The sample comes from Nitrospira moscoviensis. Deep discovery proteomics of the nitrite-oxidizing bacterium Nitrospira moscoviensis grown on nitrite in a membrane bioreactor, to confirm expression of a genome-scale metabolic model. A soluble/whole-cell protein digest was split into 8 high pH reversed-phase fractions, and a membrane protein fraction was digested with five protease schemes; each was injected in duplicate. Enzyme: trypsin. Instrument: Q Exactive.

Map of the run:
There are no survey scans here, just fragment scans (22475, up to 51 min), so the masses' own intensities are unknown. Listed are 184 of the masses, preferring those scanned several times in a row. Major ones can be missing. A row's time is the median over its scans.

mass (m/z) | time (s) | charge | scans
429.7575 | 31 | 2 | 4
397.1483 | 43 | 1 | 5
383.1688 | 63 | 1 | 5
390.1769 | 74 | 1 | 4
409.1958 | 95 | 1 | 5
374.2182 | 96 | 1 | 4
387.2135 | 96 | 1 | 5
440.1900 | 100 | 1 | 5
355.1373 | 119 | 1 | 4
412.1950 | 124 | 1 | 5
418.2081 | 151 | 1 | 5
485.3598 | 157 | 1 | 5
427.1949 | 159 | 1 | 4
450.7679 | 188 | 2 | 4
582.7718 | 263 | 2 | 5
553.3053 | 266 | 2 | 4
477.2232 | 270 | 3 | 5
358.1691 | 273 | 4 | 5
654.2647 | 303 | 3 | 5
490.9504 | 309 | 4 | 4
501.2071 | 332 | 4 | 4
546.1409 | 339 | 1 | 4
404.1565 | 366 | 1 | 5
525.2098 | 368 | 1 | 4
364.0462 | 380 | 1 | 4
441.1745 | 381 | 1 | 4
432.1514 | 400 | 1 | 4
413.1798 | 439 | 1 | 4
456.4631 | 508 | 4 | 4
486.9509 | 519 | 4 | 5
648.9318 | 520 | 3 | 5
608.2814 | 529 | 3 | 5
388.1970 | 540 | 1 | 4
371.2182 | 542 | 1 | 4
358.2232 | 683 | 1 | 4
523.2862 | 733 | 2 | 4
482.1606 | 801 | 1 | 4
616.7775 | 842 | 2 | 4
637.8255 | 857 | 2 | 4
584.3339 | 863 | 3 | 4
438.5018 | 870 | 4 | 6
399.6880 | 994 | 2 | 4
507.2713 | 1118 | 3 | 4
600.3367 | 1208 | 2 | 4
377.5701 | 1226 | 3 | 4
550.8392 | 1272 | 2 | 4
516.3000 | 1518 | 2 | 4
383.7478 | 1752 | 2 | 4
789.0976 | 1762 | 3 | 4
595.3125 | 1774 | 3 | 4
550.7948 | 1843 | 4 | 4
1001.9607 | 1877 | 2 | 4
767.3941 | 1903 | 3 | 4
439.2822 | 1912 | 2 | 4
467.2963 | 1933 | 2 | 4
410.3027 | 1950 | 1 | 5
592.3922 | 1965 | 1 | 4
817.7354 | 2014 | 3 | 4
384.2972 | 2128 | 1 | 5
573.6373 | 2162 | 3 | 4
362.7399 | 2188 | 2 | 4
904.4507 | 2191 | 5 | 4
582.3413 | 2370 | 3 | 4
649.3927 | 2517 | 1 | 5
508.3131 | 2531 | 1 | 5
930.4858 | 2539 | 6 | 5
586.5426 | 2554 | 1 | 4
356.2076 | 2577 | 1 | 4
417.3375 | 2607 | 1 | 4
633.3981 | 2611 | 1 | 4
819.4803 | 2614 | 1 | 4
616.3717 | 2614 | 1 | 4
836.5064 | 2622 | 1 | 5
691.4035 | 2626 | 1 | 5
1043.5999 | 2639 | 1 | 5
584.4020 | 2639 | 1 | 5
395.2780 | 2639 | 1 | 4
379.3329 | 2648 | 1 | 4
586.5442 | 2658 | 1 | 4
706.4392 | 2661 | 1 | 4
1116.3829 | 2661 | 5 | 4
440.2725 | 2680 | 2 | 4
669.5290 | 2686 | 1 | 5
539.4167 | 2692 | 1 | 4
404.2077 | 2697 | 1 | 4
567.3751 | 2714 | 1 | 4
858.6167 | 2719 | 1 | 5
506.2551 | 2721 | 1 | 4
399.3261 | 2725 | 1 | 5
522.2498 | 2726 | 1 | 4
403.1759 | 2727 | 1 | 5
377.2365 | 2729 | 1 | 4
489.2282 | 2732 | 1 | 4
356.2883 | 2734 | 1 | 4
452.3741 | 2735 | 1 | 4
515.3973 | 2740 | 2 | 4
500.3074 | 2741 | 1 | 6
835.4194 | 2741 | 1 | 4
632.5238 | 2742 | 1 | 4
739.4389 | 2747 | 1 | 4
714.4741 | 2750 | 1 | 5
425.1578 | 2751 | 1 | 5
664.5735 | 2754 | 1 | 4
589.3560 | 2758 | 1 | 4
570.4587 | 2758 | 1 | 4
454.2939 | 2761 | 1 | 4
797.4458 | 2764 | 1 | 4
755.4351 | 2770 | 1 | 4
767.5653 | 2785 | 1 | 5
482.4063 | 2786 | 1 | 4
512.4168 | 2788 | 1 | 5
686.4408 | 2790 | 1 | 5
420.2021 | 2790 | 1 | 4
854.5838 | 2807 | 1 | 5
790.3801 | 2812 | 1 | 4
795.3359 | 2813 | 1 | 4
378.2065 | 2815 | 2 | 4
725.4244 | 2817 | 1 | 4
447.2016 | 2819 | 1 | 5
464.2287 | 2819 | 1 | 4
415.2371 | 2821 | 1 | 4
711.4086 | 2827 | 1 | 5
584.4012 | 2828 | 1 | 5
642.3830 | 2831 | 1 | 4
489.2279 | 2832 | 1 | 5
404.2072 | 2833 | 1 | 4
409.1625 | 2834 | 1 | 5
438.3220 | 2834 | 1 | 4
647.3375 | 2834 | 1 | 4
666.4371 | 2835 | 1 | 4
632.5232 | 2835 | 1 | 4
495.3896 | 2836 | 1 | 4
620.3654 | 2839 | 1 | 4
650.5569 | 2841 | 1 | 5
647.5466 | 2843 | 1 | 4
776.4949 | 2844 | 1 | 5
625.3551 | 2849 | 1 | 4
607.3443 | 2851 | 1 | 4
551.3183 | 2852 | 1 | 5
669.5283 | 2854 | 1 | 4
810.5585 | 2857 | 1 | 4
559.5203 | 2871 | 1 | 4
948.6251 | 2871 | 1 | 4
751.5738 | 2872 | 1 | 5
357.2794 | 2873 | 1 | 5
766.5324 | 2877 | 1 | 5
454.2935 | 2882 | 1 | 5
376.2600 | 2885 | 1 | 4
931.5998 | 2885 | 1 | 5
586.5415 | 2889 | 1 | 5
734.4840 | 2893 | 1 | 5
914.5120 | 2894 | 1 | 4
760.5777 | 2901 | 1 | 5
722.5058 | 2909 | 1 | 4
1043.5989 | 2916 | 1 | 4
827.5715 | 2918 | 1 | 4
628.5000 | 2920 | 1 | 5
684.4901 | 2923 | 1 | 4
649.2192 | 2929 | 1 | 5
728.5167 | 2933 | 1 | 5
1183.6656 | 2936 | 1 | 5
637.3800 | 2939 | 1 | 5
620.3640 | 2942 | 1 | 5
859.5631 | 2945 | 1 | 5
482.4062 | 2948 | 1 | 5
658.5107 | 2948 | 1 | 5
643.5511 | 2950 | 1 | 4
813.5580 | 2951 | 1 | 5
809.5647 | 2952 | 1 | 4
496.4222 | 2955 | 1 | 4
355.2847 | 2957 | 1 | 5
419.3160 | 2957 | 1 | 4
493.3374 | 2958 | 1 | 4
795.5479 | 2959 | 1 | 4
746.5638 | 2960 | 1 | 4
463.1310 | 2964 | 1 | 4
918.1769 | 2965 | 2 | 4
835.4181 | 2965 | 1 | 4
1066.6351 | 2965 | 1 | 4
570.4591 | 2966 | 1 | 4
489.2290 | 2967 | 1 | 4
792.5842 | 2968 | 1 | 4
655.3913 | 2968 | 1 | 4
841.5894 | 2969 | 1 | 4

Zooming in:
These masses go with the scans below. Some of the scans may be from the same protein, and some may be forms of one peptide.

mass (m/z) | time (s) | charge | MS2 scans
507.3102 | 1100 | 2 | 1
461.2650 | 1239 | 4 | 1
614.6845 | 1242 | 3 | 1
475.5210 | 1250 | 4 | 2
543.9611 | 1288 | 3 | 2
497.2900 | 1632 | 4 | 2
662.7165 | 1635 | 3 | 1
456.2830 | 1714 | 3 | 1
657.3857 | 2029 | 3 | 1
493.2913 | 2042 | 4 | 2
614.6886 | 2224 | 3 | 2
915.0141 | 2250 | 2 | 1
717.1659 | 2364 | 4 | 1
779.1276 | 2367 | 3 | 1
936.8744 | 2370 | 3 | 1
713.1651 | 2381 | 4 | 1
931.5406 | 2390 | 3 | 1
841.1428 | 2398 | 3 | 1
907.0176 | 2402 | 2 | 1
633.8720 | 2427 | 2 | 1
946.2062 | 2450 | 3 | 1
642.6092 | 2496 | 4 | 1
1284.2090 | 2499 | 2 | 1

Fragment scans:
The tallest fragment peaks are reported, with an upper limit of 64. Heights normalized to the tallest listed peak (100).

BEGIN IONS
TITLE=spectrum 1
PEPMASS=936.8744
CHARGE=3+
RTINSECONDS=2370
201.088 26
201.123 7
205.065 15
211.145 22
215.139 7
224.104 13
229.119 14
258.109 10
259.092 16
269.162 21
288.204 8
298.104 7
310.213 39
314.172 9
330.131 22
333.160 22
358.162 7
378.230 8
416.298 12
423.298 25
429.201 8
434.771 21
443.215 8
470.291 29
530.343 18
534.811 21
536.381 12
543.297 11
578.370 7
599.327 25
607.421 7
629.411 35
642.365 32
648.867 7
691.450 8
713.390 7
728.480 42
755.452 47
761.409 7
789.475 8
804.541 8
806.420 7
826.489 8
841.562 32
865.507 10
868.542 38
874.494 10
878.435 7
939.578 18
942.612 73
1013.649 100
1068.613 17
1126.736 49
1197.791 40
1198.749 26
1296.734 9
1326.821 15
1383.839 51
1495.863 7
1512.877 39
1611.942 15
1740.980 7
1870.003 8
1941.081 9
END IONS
Fragment matches: y2 = 288.204, y3 = 416.298, y4 = 530.343, y5 = 629.411, y6 = 728.480, y7 = 841.562, y8 = 942.612, y9 = 1013.649, y10 = 1126.736, y12 = 1326.821, y13 = 1383.839, y14 = 1512.877, y15 = 1611.942, y16 = 1740.980, y18 = 1941.081, b2 = 205.065, b3 = 333.160, b5 = 543.297, b6 = 642.365, b7 = 755.452, b7++ = 378.230, b8 = 868.542, b8++ = 434.771, b9 = 939.578, b9++ = 470.291, b10 = 1068.613, b10++ = 534.811, b11++ = 599.327, b12 = 1296.734, b12++ = 648.867, b13++ = 713.390, b15++ = 806.420, y14-NH3 = 1495.863, b3-CH4SO = 269.162, b6-CH4SO = 578.370, b7-CH4SO = 691.450, b8-CH4SO = 804.541, internal-AE = 201.088, internal-EV-CO = 201.123, internal-PL = 211.145, internal-TL = 215.139, internal-EV = 229.119, internal-GEA = 258.109, internal-EE = 259.092, internal-PLV = 310.213, internal-IAE = 314.172, internal-AEE = 330.131, internal-EEV = 358.162, internal-PLVI = 423.298, internal-AEEV = 429.201, internal-IAEE = 443.215, internal-PLVII = 536.381, internal-PLVIIA = 607.421
Leading candidate: M(ox)GKPLVIIAEEVEGEALATLVVNKLR
Match confidence: 99%
Close rivals: none in contention
Source protein: Chaperonin GroEL (groEL, A0A0K2G9S5)

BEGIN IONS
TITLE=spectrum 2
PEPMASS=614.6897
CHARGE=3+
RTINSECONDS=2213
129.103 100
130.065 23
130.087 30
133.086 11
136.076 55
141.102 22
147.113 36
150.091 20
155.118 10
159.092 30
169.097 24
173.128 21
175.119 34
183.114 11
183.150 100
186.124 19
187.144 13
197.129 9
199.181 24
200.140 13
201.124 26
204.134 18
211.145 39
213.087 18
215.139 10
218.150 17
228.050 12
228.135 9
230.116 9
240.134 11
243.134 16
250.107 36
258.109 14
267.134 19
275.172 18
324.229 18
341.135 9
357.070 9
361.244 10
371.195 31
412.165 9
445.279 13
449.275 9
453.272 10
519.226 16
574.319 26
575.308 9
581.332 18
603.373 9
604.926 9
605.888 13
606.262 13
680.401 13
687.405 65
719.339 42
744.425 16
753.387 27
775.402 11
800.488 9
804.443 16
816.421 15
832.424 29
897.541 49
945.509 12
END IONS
Fragment matches: y1 = 147.113, y2 = 218.150, y4 = 445.279, y5 = 574.319, y6 = 687.405, y7 = 800.488, y8 = 897.541, y8++ = 449.275, b6 = 719.339, b7 = 832.424, b8 = 945.509, y1-H2O = 129.103, y1-NH3 = 130.087, y2-H2O = 200.140, y2-NH3 = 201.124, b2-H2O = 240.134, b14-NH3++ = 804.443, internal-LLP = 324.229, internal-LEQ = 371.195, internal-PILE = 453.272, internal-PILEQ = 581.332, internal-PILEQV = 680.401
Leading candidate: (cam)-ISSMKDLLPILEQVAK
Match confidence: 30%
Close rivals: ISSMK(cam)DLLPILEQVAK (30%); ISSMKD(cam)LLPILEQVAK (10%)
Source protein: Chaperonin GroEL (groEL, A0A0K2G9S5), if the peptide is right

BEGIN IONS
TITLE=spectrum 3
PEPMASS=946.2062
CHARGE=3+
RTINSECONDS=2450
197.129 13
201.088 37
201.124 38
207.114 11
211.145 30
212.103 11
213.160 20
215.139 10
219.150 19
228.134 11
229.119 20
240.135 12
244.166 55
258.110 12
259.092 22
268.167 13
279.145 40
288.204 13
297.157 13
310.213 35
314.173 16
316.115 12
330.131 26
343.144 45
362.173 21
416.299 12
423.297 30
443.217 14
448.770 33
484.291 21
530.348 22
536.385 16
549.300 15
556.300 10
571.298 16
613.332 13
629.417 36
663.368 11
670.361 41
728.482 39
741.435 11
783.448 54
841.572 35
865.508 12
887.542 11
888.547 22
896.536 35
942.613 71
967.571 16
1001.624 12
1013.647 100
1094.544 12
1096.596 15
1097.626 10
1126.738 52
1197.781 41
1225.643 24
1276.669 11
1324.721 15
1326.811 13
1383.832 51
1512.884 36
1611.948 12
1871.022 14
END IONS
Against scan 1, this peptide measures about 28.00 Da heavier. Shared peaks include that scan's y7, y8, y9, y10, y12, y13, y14 and y15. Shifted by that mass, divided by the ion's charge: that scan's b5 to 571.298, b6 to 670.361, b7 to 783.448, b8 to 896.536, b8++ to 448.770.
Fragment matches: y2 = 288.204, y3 = 416.299, y4 = 530.348, y5 = 629.417, y6 = 728.482, y7 = 841.572, y8 = 942.613, y9 = 1013.647, y10 = 1126.738, y11 = 1197.781, y12 = 1326.811, y13 = 1383.832, y14 = 1512.884, y15 = 1611.948, b5 = 571.298, b6 = 670.361, b7 = 783.448, b8 = 896.536, b8++ = 448.770, b9 = 967.571, b9++ = 484.291, b10 = 1096.596, b11 = 1225.643, b11++ = 613.332, b12 = 1324.721, b3-CH4SO = 297.157, b3-H2O = 343.144, internal-TL-H2O = 197.129, internal-AE = 201.088, internal-EV-CO = 201.124, internal-PL = 211.145, internal-LV = 213.160, internal-TL = 215.139, internal-EV = 229.119, internal-GEA = 258.110, internal-EE = 259.092, internal-PLV = 310.213, internal-IAE = 314.173, internal-EGE = 316.115, internal-AEE = 330.131, internal-PLVI = 423.297, internal-IAEE = 443.217, internal-PLVII = 536.385
Leading candidate: (fo)-M(ox)GKPLVIIAEEVEGEALATLVVNKLR
Match confidence: 75%
Close rivals: none in contention
Source protein: Chaperonin GroEL (groEL, A0A0K2G9S5), if the peptide is right

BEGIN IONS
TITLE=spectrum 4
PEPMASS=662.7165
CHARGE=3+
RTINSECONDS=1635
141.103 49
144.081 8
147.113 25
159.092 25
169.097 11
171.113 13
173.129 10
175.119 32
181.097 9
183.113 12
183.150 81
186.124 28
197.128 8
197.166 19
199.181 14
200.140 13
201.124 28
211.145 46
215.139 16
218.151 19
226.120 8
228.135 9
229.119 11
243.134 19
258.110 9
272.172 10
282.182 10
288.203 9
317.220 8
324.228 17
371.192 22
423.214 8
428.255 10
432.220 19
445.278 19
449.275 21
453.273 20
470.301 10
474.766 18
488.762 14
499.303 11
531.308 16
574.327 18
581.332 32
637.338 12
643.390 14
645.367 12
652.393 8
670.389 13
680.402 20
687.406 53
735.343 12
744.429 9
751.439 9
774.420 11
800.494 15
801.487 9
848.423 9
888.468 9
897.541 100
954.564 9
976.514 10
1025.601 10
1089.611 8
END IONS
Fragment matches: y1 = 147.113, y2 = 218.151, y3 = 317.220, y4 = 445.278, y5 = 574.327, y6 = 687.406, y7 = 800.494, y8 = 897.541, y8++ = 449.275, b1 = 186.124, b7++ = 432.220, b8 = 976.514, b8++ = 488.762, b9 = 1089.611, y2-H2O = 200.140, y2-NH3 = 201.124, y4-NH3 = 428.255, b2-NH3 = 282.182, b2-H2O++ = 141.103, b4-H2O++ = 228.135, b7-H2O++ = 423.214, b9-CH4SO = 1025.601, internal-VA = 171.113, internal-LP-CO = 183.150, internal-LP = 211.145, internal-LE-CO = 215.139, internal-DL = 229.119, internal-LE = 243.134, internal-EQ = 258.110, internal-LLP = 324.228, internal-LEQ = 371.192, internal-PILE = 453.273, internal-KDLL = 470.301, internal-PILEQ = 581.332, internal-PILEQV = 680.402
Leading candidate: (cam)-KISSM(ox)KDLLPILEQVAK
Match confidence: 50%
Close rivals: K(cam)ISSM(ox)KDLLPILEQVAK (40%)
Source protein: Chaperonin GroEL (groEL, A0A0K2G9S5)

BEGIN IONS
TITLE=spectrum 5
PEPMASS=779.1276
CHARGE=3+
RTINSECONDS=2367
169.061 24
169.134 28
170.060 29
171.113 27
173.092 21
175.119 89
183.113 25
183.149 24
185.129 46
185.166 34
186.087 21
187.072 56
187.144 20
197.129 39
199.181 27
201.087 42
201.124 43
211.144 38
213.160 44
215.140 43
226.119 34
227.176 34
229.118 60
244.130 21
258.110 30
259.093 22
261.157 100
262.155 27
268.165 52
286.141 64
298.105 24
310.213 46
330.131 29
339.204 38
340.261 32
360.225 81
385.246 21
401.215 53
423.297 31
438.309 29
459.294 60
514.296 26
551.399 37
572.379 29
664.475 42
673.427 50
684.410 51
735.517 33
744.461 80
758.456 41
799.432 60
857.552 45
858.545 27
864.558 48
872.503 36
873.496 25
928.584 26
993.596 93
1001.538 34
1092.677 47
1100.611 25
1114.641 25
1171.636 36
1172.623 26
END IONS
Fragment matches: y2 = 261.157, y3 = 360.225, y4 = 459.294, y5 = 572.379, y6 = 673.427, y7 = 744.461, y8 = 857.552, y9 = 928.584, y11 = 1114.641, b4 = 438.309, b5 = 551.399, b6 = 664.475, b7 = 735.517, b8 = 864.558, b9 = 993.596, b10 = 1092.677, y2-NH3 = 244.130, b4-NH3++ = 211.144, b17-H2O++ = 873.496, internal-GEA = 258.110, internal-VEG = 286.141, internal-PLV = 310.213, internal-AEE = 330.131, internal-ATLV = 385.246, internal-PLVI = 423.297
Leading candidate: KPLVIIAEEVEGEALATLVVNK
Match confidence: 99%
Close rivals: none in contention
Source protein: Chaperonin GroEL (groEL, A0A0K2G9S5)

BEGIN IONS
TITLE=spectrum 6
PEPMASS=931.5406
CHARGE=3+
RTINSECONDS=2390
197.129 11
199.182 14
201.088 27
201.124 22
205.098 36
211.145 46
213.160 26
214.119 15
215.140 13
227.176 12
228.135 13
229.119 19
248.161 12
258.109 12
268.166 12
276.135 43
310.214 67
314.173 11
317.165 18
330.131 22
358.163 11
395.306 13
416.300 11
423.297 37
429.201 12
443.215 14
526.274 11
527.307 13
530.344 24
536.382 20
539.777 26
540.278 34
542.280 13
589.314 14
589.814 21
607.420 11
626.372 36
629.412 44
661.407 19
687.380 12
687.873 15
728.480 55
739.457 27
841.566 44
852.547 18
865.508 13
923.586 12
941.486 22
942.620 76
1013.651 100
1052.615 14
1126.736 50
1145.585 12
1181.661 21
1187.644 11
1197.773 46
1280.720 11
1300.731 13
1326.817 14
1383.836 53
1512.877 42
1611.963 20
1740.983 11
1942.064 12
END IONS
Against scan 1, this peptide measures about 16.00 Da lighter. Shared peaks include that scan's y8, y9, y10, y12, y13, y14, y15 and y16. Moved by the same mass: that scan's b3 to 317.165, b5 to 527.307, b6 to 626.372, b7 to 739.457, b8 to 852.547.
Fragment matches: y3 = 416.300, y4 = 530.344, y5 = 629.412, y6 = 728.480, y7 = 841.566, y8 = 942.620, y9 = 1013.651, y10 = 1126.736, y11 = 1197.773, y12 = 1326.817, y13 = 1383.836, y14 = 1512.877, y15 = 1611.963, y16 = 1740.983, b3 = 317.165, b5 = 527.307, b6 = 626.372, b7 = 739.457, b8 = 852.547, b9 = 923.586, b10 = 1052.615, b11 = 1181.661, internal-TL-H2O = 197.129, internal-II-CO = 199.182, internal-AE = 201.088, internal-EV-CO = 201.124, internal-PL = 211.145, internal-LV = 213.160, internal-VN = 214.119, internal-TL = 215.140, internal-II = 227.176, internal-EV = 229.119, internal-GEA = 258.109, internal-PLV = 310.214, internal-IAE = 314.173, internal-AEE = 330.131, internal-EEV = 358.163, internal-PLVI = 423.297, internal-AEEV = 429.201, internal-IAEE = 443.215, internal-PLVII = 536.382, internal-PLVIIA = 607.420
Leading candidate: MGKPLVIIAEEVEGEALATLVVNKLR
Match confidence: 99%
Close rivals: none in contention
Source protein: Chaperonin GroEL (groEL, A0A0K2G9S5)

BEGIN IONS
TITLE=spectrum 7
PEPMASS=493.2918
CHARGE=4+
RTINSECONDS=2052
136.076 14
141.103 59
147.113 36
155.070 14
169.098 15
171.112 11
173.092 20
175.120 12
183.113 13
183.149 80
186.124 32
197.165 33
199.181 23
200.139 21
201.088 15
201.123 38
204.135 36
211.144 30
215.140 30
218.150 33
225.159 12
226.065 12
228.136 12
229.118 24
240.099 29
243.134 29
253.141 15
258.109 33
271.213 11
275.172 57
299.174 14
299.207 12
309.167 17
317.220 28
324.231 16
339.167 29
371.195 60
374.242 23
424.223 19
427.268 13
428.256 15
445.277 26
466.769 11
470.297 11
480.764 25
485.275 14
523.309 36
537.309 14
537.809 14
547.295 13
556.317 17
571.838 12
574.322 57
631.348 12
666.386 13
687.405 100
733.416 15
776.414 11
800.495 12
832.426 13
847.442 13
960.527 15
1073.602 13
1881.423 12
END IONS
Fragment matches: y1 = 147.113, y2 = 218.150, y3 = 317.220, y4 = 445.277, y5 = 574.322, y6 = 687.405, y7 = 800.495, b2 = 299.207, b7 = 847.442, b7++ = 424.223, b8 = 960.527, b8++ = 480.764, b9 = 1073.602, b9++ = 537.309, y2-H2O = 200.139, y2-NH3 = 201.123, y4-H2O = 427.268, y4-NH3 = 428.256, y5-H2O = 556.317, b2-H2O++ = 141.103, b4-H2O++ = 228.136, a2 = 271.213, internal-QVA = 299.174, internal-LLP = 324.231, internal-LEQ = 371.195, internal-KDLL = 470.297, b9++ isotope = 537.809
Leading candidate: K(cam)ISSMKDLLPILEQVAK
Match confidence: 50%
Close rivals: (cam)-KISSMKDLLPILEQVAK (20%)
Source protein: Chaperonin GroEL (groEL, A0A0K2G9S5), if the peptide is right

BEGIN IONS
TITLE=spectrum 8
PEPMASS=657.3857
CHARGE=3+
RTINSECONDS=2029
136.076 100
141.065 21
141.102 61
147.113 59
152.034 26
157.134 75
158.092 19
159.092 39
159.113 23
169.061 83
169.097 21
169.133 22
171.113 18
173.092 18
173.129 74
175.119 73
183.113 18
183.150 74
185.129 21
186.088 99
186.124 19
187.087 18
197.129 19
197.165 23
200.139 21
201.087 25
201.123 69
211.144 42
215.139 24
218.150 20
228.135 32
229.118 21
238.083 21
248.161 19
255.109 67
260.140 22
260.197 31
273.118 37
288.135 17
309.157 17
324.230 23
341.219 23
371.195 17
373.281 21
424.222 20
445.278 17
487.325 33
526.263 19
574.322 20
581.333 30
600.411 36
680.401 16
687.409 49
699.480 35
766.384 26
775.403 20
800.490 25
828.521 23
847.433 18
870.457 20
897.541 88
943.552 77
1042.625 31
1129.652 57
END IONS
Fragment matches: y1 = 147.113, y2 = 218.150, y3++ = 159.113, y4 = 445.278, y5 = 574.322, y6 = 687.409, y7 = 800.490, y8 = 897.541, b7 = 847.433, b7++ = 424.222, y2-H2O = 200.139, y2-NH3 = 201.123, b2-H2O++ = 141.102, b4-H2O++ = 228.135, internal-LLP = 324.230, internal-LEQ = 371.195, internal-PILEQ = 581.333, internal-PILEQV = 680.401
Leading candidate: K(cam)ISSMKDLLPILEQVAK
Match confidence: 50%
Close rivals: (cam)-KISSMKDLLPILEQVAK (40%)
Source protein: Chaperonin GroEL (groEL, A0A0K2G9S5)

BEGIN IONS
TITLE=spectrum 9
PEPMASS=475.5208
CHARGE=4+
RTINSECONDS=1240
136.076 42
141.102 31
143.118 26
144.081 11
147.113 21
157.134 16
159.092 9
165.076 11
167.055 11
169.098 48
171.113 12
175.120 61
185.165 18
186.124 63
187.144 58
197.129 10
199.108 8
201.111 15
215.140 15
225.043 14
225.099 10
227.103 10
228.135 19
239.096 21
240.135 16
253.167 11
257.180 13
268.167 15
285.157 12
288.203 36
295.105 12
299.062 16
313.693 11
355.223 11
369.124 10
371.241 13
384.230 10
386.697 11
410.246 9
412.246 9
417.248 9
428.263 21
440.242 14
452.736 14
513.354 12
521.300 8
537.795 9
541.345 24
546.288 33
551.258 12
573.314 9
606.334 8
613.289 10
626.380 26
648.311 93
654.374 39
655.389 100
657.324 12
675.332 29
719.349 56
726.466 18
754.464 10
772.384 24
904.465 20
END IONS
Fragment matches: y1 = 175.120, y5 = 551.258, y6 = 648.311, y7 = 719.349, y8 = 904.465, y8++ = 452.736, y10++ = 537.795, b4 = 428.263, b5 = 541.345, b6 = 655.389, b7 = 754.464, b12++ = 626.380, b2-NH3 = 253.167, a5 = 513.354, a7 = 726.466, internal-NVA = 285.157
Leading candidate: LRGTLNVAAVK(cam)APGFGDR
Match confidence: 90%
Close rivals: none in contention
Source protein: Chaperonin GroEL (groEL, A0A0K2G9S5)

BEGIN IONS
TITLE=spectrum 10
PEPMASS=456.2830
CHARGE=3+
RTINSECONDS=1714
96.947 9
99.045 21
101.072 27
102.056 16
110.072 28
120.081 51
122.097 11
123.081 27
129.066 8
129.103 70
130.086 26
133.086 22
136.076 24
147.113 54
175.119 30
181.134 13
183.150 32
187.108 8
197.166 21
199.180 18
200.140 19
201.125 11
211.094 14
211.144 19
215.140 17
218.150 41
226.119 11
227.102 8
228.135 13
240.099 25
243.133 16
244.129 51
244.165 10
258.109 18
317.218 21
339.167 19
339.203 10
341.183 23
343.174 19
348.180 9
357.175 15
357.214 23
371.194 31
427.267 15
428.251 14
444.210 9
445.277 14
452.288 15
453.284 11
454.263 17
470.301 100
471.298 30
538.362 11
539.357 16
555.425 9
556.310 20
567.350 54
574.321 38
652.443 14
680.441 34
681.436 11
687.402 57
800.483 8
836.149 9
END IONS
Fragment matches: y1 = 147.113, y2 = 218.150, y3 = 317.218, y4 = 445.277, y5 = 574.321, y6 = 687.402, y7 = 800.483, b2 = 244.129, b3 = 357.214, b4 = 470.301, b5 = 567.350, b6 = 680.441, y1-H2O = 129.103, y1-NH3 = 130.086, y2-H2O = 200.140, y2-NH3 = 201.125, y4-H2O = 427.267, y4-NH3 = 428.251, y5-H2O = 556.310, b2-H2O = 226.119, b2-NH3 = 227.102, b3-H2O = 339.203, b4-H2O = 452.288, a5 = 539.357, a6 = 652.443, internal-LP-CO = 183.150, internal-LP = 211.144, internal-LE-CO = 215.140, internal-QV = 228.135, internal-EQ-H2O = 240.099, internal-LE = 243.133, internal-EQ = 258.109, internal-EQV-H2O = 339.167, internal-EQV = 357.175, internal-LEQ = 371.194, Q immonium = 101.072, E immonium = 102.056
Leading candidate: KDLLPILEQVAK
Match confidence: 99%
Close rivals: none in contention
Source protein: Chaperonin GroEL (groEL, A0A0K2G9S5)

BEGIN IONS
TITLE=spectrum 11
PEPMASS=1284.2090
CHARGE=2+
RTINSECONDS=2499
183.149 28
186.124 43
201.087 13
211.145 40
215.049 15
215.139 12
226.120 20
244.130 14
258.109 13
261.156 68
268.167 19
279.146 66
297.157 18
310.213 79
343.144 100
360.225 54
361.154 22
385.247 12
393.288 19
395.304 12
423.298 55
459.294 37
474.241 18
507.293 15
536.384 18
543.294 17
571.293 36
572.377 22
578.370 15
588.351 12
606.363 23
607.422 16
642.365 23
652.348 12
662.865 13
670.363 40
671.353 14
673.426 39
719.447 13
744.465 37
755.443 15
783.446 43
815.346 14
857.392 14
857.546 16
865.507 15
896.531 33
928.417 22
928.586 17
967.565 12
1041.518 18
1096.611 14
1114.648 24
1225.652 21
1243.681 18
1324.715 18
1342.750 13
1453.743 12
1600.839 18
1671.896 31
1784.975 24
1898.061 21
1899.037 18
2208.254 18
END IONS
Against scan 5, the neutral mass is about 232.04 Da heavier. The peaks in common include scan 5's y3, y4, y5, y6, y7, y8, y9 and y11. Moved by the same mass: that scan's b4 to 670.363 (b6 here), b5 to 783.446 (b7 here), b6 to 896.531 (b8 here), b7 to 967.565 (b9 here), b8 to 1096.611 (b10 here).
Fragment matches: y2 = 261.156, y3 = 360.225, y4 = 459.294, y5 = 572.377, y6 = 673.426, y7 = 744.465, y8 = 857.546, y9 = 928.586, y11 = 1114.648, y12 = 1243.681, y13 = 1342.750, y15 = 1600.839, y16 = 1671.896, y17 = 1784.975, y18 = 1898.061, b3 = 361.154, b5 = 571.293, b6 = 670.363, b7 = 783.446, b8 = 896.531, b9 = 967.565, b10 = 1096.611, b11 = 1225.652, b12 = 1324.715, b12++ = 662.865, y2-NH3 = 244.130, b2-H2O = 215.049, b3-CH4SO = 297.157, b3-H2O = 343.144, b5-CH4SO = 507.293, b6-CH4SO = 606.363, b6-H2O = 652.348, b7-CH4SO = 719.447, a5 = 543.294, a6 = 642.365, internal-PL-CO = 183.149, internal-GK = 186.124, internal-AE = 201.087, internal-PL = 211.145, internal-TL = 215.139, internal-GEA = 258.109, internal-PLV = 310.213, internal-ATLV = 385.247, internal-PLVI = 423.298, internal-PLVII = 536.384, internal-PLVIIA = 607.422
Leading candidate: (fo)-M(ox)GKPLVIIAEEVEGEALATLVVNK
Match confidence: 55%
Close rivals: none in contention
Source protein: Chaperonin GroEL (groEL, A0A0K2G9S5), if the peptide is right

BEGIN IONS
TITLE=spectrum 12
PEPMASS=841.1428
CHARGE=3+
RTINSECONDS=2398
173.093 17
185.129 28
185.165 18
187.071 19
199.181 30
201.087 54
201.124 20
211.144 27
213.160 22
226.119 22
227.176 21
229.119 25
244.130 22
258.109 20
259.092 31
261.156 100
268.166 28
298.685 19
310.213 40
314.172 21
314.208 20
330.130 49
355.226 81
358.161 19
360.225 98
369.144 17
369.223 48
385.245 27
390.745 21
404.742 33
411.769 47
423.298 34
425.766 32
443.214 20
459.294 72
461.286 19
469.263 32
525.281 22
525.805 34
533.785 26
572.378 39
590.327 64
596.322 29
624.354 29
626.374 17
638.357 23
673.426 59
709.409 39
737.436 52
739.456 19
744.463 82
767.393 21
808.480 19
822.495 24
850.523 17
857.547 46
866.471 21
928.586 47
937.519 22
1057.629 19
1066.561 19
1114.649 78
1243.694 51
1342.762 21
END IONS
Fragment matches: none
Leading candidate: no reliable match

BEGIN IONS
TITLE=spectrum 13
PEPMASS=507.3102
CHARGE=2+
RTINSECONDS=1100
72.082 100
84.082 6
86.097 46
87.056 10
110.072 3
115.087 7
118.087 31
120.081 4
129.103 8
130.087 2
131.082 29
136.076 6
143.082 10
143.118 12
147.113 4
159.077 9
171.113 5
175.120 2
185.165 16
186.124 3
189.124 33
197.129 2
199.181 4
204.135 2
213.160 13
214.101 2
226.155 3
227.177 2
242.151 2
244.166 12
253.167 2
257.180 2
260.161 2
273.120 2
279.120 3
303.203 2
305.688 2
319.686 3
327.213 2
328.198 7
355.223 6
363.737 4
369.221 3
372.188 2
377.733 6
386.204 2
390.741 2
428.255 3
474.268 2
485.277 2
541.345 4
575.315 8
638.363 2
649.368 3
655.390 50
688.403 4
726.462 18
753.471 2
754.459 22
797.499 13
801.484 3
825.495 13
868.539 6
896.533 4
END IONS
Compared with scan 9, the neutral mass is about 885.45 Da lighter. The peaks in common include scan 9's b5, b6 and b7.
Fragment matches: y1 = 118.087, y2 = 189.124, y3 = 260.161, b3 = 327.213, b5 = 541.345, b6 = 655.390, b6++ = 328.198, b7 = 754.459, b7++ = 377.733, b8 = 825.495, b9 = 896.533, y2-H2O = 171.113, y3-H2O = 242.151, b2-NH3 = 253.167, b6-NH3 = 638.363, b6-NH3++ = 319.686, b7-NH3++ = 369.221, a7 = 726.462, a8 = 797.499, a9 = 868.539, internal-AA-CO = 115.087, internal-GT-CO = 131.082, internal-AA = 143.082, internal-GT = 159.077, internal-GTLN = 386.204, V immonium = 72.082, L/I immonium = 86.097, N immonium = 87.056
Leading candidate: LRGTLNVAAV
Match confidence: 99%
Close rivals: none in contention
Source protein: Chaperonin GroEL (groEL, A0A0K2G9S5)

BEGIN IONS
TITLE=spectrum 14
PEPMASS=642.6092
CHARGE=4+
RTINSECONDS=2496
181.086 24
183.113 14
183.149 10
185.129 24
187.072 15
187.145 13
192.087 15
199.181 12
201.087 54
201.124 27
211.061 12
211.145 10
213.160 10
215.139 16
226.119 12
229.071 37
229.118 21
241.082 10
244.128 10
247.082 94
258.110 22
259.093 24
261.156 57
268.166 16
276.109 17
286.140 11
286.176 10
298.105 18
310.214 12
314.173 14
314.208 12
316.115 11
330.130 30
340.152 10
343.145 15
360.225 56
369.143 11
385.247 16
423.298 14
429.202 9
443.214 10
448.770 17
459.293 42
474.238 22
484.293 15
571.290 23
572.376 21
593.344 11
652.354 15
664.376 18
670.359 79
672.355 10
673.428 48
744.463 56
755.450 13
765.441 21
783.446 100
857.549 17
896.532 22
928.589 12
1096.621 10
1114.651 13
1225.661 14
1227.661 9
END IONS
Fragment matches: y2 = 261.156, y3 = 360.225, y4 = 459.293, y5 = 572.376, y6 = 673.428, y7 = 744.463, y8 = 857.549, y9 = 928.589, y11 = 1114.651, b5 = 571.290, b6 = 670.359, b7 = 783.446, b8 = 896.532, b8++ = 448.770, b9++ = 484.293, b10 = 1096.621, b11 = 1225.661, y2-NH3 = 244.128, b3-H2O = 343.145, b6-H2O = 652.354, b7-H2O = 765.441, a7 = 755.450, internal-PL-CO = 183.149, internal-IA = 185.129, internal-EG = 187.072, internal-TL-CO = 187.145, internal-AE = 201.087, internal-EV-CO = 201.124, internal-PL = 211.145, internal-LV = 213.160, internal-TL = 215.139, internal-EV = 229.118, internal-EE-H2O = 241.082, internal-GEA = 258.110, internal-EE = 259.093, internal-LAT-H2O = 268.166, internal-VEG = 286.140, internal-LAT = 286.176, internal-EGE-H2O = 298.105, internal-PLV = 310.214, internal-IAE = 314.173, internal-TLV = 314.208, internal-EGE = 316.115, internal-AEE = 330.130, internal-ATLV = 385.247, internal-PLVI = 423.298, internal-AEEV = 429.202, internal-IAEE = 443.214
Leading candidate: (fo)-M(ox)GKPLVIIAEEVEGEALATLVVNK
Match confidence: 45%
Close rivals: M(ox)GK(fo)PLVIIAEEVEGEALATLVVNK (25%)
Source protein: Chaperonin GroEL (groEL, A0A0K2G9S5), if the peptide is right

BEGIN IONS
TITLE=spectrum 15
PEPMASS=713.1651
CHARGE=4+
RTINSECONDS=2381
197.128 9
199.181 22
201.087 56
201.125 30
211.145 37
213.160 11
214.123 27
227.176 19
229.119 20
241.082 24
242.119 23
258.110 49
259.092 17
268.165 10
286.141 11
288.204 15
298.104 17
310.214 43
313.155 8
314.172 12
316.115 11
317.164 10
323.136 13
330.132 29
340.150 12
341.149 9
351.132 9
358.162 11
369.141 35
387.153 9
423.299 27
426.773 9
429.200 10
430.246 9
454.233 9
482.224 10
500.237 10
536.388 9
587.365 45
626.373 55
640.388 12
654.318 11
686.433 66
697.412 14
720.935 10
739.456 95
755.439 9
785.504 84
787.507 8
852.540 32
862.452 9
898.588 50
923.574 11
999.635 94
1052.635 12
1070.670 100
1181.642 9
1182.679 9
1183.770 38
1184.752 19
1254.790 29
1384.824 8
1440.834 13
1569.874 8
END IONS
Against scan 6, this peptide measures about 57.03 Da heavier. Shared peaks include that scan's b3, b6, b7, b8, b9 and b10. Shifted by that mass: that scan's y4 to 587.365, y5 to 686.433, y6 to 785.504, y7 to 898.588, y8 to 999.635.
Fragment matches: y2 = 288.204, y4 = 587.365, y5 = 686.433, y6 = 785.504, y7 = 898.588, y8 = 999.635, y9 = 1070.670, y10 = 1183.770, y11 = 1254.790, y13++ = 720.935, b3 = 317.164, b6 = 626.373, b7 = 739.456, b8 = 852.540, b8++ = 426.773, b9 = 923.574, b10 = 1052.635, internal-II-CO = 199.181, internal-AE = 201.087, internal-EV-CO = 201.125, internal-PL = 211.145, internal-LV = 213.160, internal-II = 227.176, internal-EV = 229.119, internal-EE-H2O = 241.082, internal-GEA = 258.110, internal-EE = 259.092, internal-VEG = 286.141, internal-EGE-H2O = 298.104, internal-PLV = 310.214, internal-IAE = 314.172, internal-EGE = 316.115, internal-AEE = 330.132, internal-EEV-H2O = 340.150, internal-EEV = 358.162, internal-EGEA = 387.153, internal-PLVI = 423.299, internal-AEEV = 429.200
Leading candidate: MGKPLVIIAEEVEGEALATLVVNK(cam)LR
Match confidence: 75%
Close rivals: none in contention
Source protein: Chaperonin GroEL (groEL, A0A0K2G9S5), if the peptide is right

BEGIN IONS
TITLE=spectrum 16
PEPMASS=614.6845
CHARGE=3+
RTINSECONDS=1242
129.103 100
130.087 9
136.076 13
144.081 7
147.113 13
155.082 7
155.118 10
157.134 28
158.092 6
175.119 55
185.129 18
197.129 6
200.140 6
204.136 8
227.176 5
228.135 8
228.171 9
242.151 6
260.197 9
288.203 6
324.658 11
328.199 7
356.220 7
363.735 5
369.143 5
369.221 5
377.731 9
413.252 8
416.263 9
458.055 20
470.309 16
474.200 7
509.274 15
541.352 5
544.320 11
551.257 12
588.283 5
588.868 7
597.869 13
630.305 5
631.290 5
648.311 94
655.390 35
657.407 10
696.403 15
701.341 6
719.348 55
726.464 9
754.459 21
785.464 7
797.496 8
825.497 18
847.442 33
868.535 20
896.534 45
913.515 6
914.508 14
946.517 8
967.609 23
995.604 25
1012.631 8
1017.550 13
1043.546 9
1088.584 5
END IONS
Compared with scan 9, this peptide measures about 57.02 Da lighter. Shared peaks include scan 9's b5, b6, b7, y1, y5, y6 and y7. Shifted by that mass, divided by the ion's charge: scan 9's b12++ to 597.869, y8 to 847.442, y10++ to 509.274.
Fragment matches: y1 = 175.119, y5 = 551.257, y6 = 648.311, y6++ = 324.658, y7 = 719.348, y8 = 847.442, y9 = 946.517, y10 = 1017.550, y10++ = 509.274, y11 = 1088.584, b5 = 541.352, b6 = 655.390, b6++ = 328.199, b7 = 754.459, b7++ = 377.731, b8 = 825.497, b8++ = 413.252, b9 = 896.534, b10 = 995.604, b12++ = 597.869, y1-NH3 = 158.092, y6-H2O = 630.305, y6-NH3 = 631.290, y7-H2O = 701.341, b7-NH3++ = 369.221, b12-H2O++ = 588.868, a7 = 726.464, a8 = 797.496, a9 = 868.535, a10 = 967.609, internal-PG = 155.082, internal-KA = 200.140, internal-LN = 228.135, internal-VK = 228.171, internal-VAA = 242.151, internal-PGFGD = 474.200
Leading candidate: LRGTLNVAAVKAPGFGDR
Match confidence: 99%
Close rivals: none in contention
Source protein: Chaperonin GroEL (groEL, A0A0K2G9S5)

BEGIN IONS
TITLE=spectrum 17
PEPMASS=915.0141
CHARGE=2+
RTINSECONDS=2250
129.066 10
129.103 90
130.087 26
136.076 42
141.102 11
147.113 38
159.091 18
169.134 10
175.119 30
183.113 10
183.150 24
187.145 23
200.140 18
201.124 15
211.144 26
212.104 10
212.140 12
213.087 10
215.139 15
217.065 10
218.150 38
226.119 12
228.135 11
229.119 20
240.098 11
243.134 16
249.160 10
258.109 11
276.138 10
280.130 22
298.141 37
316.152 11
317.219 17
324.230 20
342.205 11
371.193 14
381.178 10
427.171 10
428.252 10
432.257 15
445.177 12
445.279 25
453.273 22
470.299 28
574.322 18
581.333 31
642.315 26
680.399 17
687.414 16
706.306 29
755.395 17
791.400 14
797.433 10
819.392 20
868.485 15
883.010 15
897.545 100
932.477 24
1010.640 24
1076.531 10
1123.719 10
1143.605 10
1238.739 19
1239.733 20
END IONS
Compared with scan 10, the neutral mass is about 462.19 Da heavier. The peaks in common include scan 10's y1, y2, y3, y4, y5 and y6. Shifted by that mass: scan 10's b2 to 706.306 (b6 here), b3 to 819.392 (b7 here), b4 to 932.477 (b8 here).
Fragment matches: y1 = 147.113, y2 = 218.150, y3 = 317.219, y4 = 445.279, y5 = 574.322, y6 = 687.414, y8 = 897.545, y9 = 1010.640, y10 = 1123.719, y11 = 1238.739, b2 = 229.119, b3 = 316.152, b6 = 706.306, b7 = 819.392, b8 = 932.477, y1-H2O = 129.103, y1-NH3 = 130.087, y2-H2O = 200.140, y4-NH3 = 428.252, b3-H2O = 298.141, b4-H2O = 445.177, b6-CH4SO = 642.315, b7-CH4SO = 755.395, b8-CH4SO = 868.485, b14-H2O++ = 797.433, a2 = 201.124, a7 = 791.400, precursor-CH4SO++ = 883.010, internal-LP-CO = 183.150, internal-LP = 211.144, internal-LE-CO = 215.139, internal-QV = 228.135, internal-EQ-H2O = 240.098, internal-LE = 243.134, internal-EQ = 258.109, internal-M(ox)K = 276.138, internal-LLP = 324.230, internal-DLL = 342.205, internal-LEQ = 371.193, internal-PILE = 453.273, internal-KDLL = 470.299, internal-PILEQ = 581.333, internal-PILEQV = 680.399, y11 isotope = 1239.733
Leading candidate: (fo)-ISSM(ox)KDLLPILEQVAK
Match confidence: 90%
Close rivals: none in contention
Source protein: Chaperonin GroEL (groEL, A0A0K2G9S5)

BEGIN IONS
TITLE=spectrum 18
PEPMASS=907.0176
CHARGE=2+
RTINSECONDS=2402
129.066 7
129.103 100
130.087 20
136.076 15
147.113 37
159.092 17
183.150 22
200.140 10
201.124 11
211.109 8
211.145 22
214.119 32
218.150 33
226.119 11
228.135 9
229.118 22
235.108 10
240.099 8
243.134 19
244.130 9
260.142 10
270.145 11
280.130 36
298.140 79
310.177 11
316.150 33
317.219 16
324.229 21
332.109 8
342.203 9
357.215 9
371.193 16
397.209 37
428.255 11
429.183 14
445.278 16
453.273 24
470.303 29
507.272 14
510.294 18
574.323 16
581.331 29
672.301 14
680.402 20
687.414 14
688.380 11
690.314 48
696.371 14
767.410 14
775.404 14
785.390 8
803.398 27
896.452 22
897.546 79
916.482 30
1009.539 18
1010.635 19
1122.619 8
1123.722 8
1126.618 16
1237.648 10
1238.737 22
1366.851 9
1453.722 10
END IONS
Compared with scan 17, the neutral mass is about 15.99 Da lighter. The peaks in common include that scan's y2, y3, y4, y5, y8, y9, y10 and y11. Moved by the same mass: scan 17's b6 to 690.314, b7 to 803.398, b8 to 916.482.
Fragment matches: y1 = 147.113, y2 = 218.150, y3 = 317.219, y4 = 445.278, y5 = 574.323, y8 = 897.546, y9 = 1010.635, y10 = 1123.722, y11 = 1238.737, b2 = 229.118, b3 = 316.150, b6 = 690.314, b7 = 803.398, b8 = 916.482, b9++ = 507.272, b10 = 1126.618, y1-H2O = 129.103, y1-NH3 = 130.087, y2-H2O = 200.140, y4-NH3 = 428.255, b2-H2O = 211.109, b3-H2O = 298.140, b4-H2O = 429.183, b6-H2O = 672.301, b7-H2O = 785.390, a2 = 201.124, a7 = 775.404, internal-LP-CO = 183.150, internal-LP = 211.145, internal-QV = 228.135, internal-LE = 243.134, internal-KD = 244.130, internal-MK = 260.142, internal-LLP = 324.229, internal-DLL = 342.203, internal-KDL = 357.215, internal-LEQ = 371.193, internal-PILE = 453.273, internal-PILEQ = 581.331, internal-PILEQV = 680.402
Leading candidate: (fo)-ISSMKDLLPILEQVAK
Match confidence: 90%
Close rivals: none in contention
Source protein: Chaperonin GroEL (groEL, A0A0K2G9S5)

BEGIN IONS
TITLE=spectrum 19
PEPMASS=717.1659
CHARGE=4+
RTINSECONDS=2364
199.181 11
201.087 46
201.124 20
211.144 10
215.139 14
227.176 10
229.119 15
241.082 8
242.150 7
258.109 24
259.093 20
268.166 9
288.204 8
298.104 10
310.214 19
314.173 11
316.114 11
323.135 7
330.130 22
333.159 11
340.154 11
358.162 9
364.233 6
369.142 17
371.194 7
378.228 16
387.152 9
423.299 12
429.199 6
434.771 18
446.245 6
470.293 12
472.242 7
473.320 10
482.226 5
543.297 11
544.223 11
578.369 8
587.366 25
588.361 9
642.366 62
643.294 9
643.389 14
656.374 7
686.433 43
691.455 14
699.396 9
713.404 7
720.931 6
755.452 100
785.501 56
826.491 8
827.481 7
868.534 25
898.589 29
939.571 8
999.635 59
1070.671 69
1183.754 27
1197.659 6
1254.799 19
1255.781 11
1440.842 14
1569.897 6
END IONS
Compared with scan 1, this peptide measures about 57.03 Da heavier. Recurring here: that scan's b6, b7, b7++, b8, b8++, b9, b9++ and y2. Shifted by that mass: that scan's y3 to 473.320, y4 to 587.366, y5 to 686.433, y6 to 785.501, y7 to 898.589.
Fragment matches: y2 = 288.204, y3 = 473.320, y4 = 587.366, y5 = 686.433, y6 = 785.501, y7 = 898.589, y8 = 999.635, y9 = 1070.671, y10 = 1183.754, y11 = 1254.799, y13++ = 720.931, y14 = 1569.897, b3 = 333.159, b5 = 543.297, b6 = 642.366, b7 = 755.452, b7++ = 378.228, b8 = 868.534, b8++ = 434.771, b9 = 939.571, b9++ = 470.293, b11 = 1197.659, b6-CH4SO = 578.369, b7-CH4SO = 691.455, internal-II-CO = 199.181, internal-AE = 201.087, internal-EV-CO = 201.124, internal-PL = 211.144, internal-TL = 215.139, internal-II = 227.176, internal-EV = 229.119, internal-EE-H2O = 241.082, internal-GEA = 258.109, internal-EE = 259.093, internal-EGE-H2O = 298.104, internal-PLV = 310.214, internal-IAE = 314.173, internal-EGE = 316.114, internal-AEE = 330.130, internal-EEV-H2O = 340.154, internal-EEV = 358.162, internal-GEAL = 371.194, internal-EGEA = 387.152, internal-PLVI = 423.299, internal-AEEV = 429.199
Leading candidate: M(ox)GKPLVIIAEEVEGEALATLVVNK(cam)LR
Match confidence: 90%
Close rivals: none in contention
Source protein: Chaperonin GroEL (groEL, A0A0K2G9S5)

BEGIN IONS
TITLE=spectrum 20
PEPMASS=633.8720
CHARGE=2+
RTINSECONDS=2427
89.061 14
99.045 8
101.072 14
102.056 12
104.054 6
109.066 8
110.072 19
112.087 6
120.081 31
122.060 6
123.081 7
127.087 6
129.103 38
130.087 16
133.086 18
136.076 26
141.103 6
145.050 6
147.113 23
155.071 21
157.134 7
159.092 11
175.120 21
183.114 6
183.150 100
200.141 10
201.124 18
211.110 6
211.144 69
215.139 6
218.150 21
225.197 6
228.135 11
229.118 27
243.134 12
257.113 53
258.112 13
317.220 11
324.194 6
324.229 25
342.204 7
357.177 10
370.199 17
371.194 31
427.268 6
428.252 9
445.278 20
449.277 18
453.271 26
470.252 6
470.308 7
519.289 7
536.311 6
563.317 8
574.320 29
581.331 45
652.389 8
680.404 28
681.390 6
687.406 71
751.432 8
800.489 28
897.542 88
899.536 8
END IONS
Against scan 18, this peptide measures about 546.29 Da lighter. The peaks in common include scan 18's y1, y2, y3, y4, y5 and y8. Shifted by that mass: scan 18's b7 to 257.113 (b2 here), b8 to 370.199 (b3 here).
Fragment matches: y1 = 147.113, y2 = 218.150, y3 = 317.220, y4 = 445.278, y5 = 574.320, y6 = 687.406, y7 = 800.489, y8 = 897.542, y8++ = 449.277, b2 = 257.113, b3 = 370.199, y1-H2O = 129.103, y1-NH3 = 130.087, y2-H2O = 200.141, y2-NH3 = 201.124, y4-H2O = 427.268, y4-NH3 = 428.252, a2 = 229.118, a3 = 342.204, internal-LLP = 324.229, internal-EQV = 357.177, internal-LEQ = 371.194, internal-PILE = 453.271, internal-PILEQ = 581.331, internal-PILEQV = 680.404, Q immonium = 101.072, E immonium = 102.056
Leading candidate: (fo)-DLLPILEQVAK
Match confidence: 85%
Close rivals: none in contention
Source protein: Chaperonin GroEL (groEL, A0A0K2G9S5)

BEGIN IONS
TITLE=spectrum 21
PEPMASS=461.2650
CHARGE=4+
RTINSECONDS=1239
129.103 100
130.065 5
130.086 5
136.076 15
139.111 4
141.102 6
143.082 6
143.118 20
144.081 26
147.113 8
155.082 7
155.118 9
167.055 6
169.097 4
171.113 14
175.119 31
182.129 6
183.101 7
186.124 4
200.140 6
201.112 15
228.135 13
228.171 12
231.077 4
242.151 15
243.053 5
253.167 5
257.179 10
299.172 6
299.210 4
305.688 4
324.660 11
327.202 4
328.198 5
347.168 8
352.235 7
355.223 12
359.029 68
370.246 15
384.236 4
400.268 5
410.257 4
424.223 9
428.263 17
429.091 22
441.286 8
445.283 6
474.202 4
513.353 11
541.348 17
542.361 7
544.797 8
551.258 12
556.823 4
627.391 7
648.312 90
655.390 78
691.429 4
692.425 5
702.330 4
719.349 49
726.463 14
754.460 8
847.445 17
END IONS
Same neutral mass as scan 16, in a different charge state and at about the same time. The peaks in common include that scan's b6++, b7, y1, y5, y6, y6++, y7 and y8.
Fragment matches: y1 = 175.119, y3 = 347.168, y5 = 551.258, y6 = 648.312, y6++ = 324.660, y7 = 719.349, y8 = 847.445, y8++ = 424.223, y11++ = 544.797, b4 = 428.263, b5 = 541.348, b6 = 655.390, b6++ = 328.198, b7 = 754.460, b2-NH3 = 253.167, b4-H2O = 410.257, a4 = 400.268, a5 = 513.353, a7 = 726.463, internal-AP-CO = 141.102, internal-AA = 143.082, internal-VA-CO = 143.118, internal-PG = 155.082, internal-AP = 169.097, internal-VA = 171.113, internal-KA = 200.140, internal-LN = 228.135, internal-VK = 228.171, internal-VAA = 242.151, internal-AVK = 299.210, internal-LNV = 327.202, internal-AAVK = 370.246, internal-PGFGD = 474.202
Leading candidate: LRGTLNVAAVKAPGFGDR
Match confidence: 99%
Close rivals: none in contention
Source protein: Chaperonin GroEL (groEL, A0A0K2G9S5)

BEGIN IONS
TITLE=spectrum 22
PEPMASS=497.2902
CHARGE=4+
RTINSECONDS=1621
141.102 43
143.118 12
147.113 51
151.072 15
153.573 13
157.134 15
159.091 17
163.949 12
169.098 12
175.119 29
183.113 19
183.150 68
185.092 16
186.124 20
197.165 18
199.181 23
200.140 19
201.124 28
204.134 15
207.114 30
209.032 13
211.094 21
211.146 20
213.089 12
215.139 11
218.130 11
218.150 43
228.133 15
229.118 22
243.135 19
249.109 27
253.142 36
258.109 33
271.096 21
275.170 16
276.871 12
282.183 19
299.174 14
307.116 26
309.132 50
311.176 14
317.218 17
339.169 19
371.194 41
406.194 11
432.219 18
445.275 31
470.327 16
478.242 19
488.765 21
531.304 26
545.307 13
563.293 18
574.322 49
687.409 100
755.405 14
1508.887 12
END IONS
Fragment matches: y1 = 147.113, y2 = 218.150, y3 = 317.218, y4 = 445.275, y5 = 574.322, y6 = 687.409, b1 = 186.124, b7++ = 432.219, b8++ = 488.765, b9++ = 545.307, y2-H2O = 200.140, y2-NH3 = 201.124, b2-NH3 = 282.183, b2-H2O++ = 141.102, b4-H2O++ = 228.133, internal-QVA = 299.174, internal-LEQ = 371.194
Leading candidate: (cam)-KISSM(ox)KDLLPILEQVAK
Match confidence: 45%
Close rivals: K(cam)ISSM(ox)KDLLPILEQVAK (25%)
Source protein: Chaperonin GroEL (groEL, A0A0K2G9S5), if the peptide is right

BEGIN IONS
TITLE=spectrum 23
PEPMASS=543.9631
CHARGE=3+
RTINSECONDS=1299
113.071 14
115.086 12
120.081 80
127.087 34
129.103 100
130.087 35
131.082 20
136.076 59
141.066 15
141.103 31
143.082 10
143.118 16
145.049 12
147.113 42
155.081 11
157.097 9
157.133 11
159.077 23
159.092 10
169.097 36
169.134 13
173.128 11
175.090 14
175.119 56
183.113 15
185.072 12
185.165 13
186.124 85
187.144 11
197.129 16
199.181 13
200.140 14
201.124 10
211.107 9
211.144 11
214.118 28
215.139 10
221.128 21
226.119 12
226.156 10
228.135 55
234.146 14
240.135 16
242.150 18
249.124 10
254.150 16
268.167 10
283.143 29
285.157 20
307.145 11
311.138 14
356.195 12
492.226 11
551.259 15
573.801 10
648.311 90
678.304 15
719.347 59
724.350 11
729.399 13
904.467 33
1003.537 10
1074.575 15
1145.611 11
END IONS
Compared with scan 21, the neutral mass is about 212.16 Da lighter. The peaks in common include that scan's y1, y5, y6 and y7.
Fragment matches: y1 = 175.119, y5 = 551.259, y6 = 648.311, y7 = 719.347, y8 = 904.467, y9 = 1003.537, y10 = 1074.575, y11 = 1145.611, b2 = 159.077, b2-H2O = 141.066, b3-H2O = 254.150, a2 = 131.082, internal-APG = 226.119, internal-VAA = 242.150, internal-NVA = 285.157, internal-NVAA = 356.195, F immonium = 120.081
Leading candidate: GTLNVAAVK(cam)APGFGDR
Match confidence: 90%
Close rivals: none in contention
Source protein: Chaperonin GroEL (groEL, A0A0K2G9S5)

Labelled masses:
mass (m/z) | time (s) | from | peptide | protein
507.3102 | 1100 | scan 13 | LRGTLNVAAV | groEL
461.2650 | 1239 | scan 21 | LRGTLNVAAVKAPGFGDR | groEL
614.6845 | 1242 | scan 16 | LRGTLNVAAVKAPGFGDR | groEL
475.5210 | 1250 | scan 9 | LRGTLNVAAVK(cam)APGFGDR | groEL
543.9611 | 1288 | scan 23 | GTLNVAAVK(cam)APGFGDR | groEL
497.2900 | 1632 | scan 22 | (cam)-KISSM(ox)KDLLPILEQVAK (only a guess) | groEL, if the peptide is right
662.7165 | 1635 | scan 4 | (cam)-KISSM(ox)KDLLPILEQVAK (site uncertain) | groEL
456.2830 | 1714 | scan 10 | KDLLPILEQVAK | groEL
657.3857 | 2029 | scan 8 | K(cam)ISSMKDLLPILEQVAK (site uncertain) | groEL
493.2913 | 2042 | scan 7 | K(cam)ISSMKDLLPILEQVAK (only a guess) | groEL, if the peptide is right
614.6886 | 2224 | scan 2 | (cam)-ISSMKDLLPILEQVAK (only a guess) | groEL, if the peptide is right
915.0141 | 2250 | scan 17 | (fo)-ISSM(ox)KDLLPILEQVAK | groEL
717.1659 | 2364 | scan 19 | M(ox)GKPLVIIAEEVEGEALATLVVNK(cam)LR | groEL
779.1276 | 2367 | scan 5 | KPLVIIAEEVEGEALATLVVNK | groEL
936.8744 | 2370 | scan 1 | M(ox)GKPLVIIAEEVEGEALATLVVNKLR | groEL
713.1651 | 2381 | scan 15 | MGKPLVIIAEEVEGEALATLVVNK(cam)LR (uncertain) | groEL, if the peptide is right
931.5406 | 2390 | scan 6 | MGKPLVIIAEEVEGEALATLVVNKLR | groEL
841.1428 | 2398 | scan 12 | unlabelled | -
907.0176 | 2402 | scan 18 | (fo)-ISSMKDLLPILEQVAK | groEL
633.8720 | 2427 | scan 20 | (fo)-DLLPILEQVAK | groEL
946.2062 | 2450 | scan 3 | (fo)-M(ox)GKPLVIIAEEVEGEALATLVVNKLR (uncertain) | groEL, if the peptide is right
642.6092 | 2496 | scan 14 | (fo)-M(ox)GKPLVIIAEEVEGEALATLVVNK (only a guess) | groEL, if the peptide is right
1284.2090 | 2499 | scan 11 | (fo)-M(ox)GKPLVIIAEEVEGEALATLVVNK (uncertain) | groEL, if the peptide is right

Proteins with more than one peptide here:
- Scans 1, 4, 5, 6, 8, 9, 10, 13, 16, 17, 18, 19, 20, 21 and 23: 9 peptides of Chaperonin GroEL (groEL, A0A0K2G9S5). These scans cover residues 225-283 of its 545 residues. Scans 2, 3, 7, 11, 14, 15 and 22 may belong here too.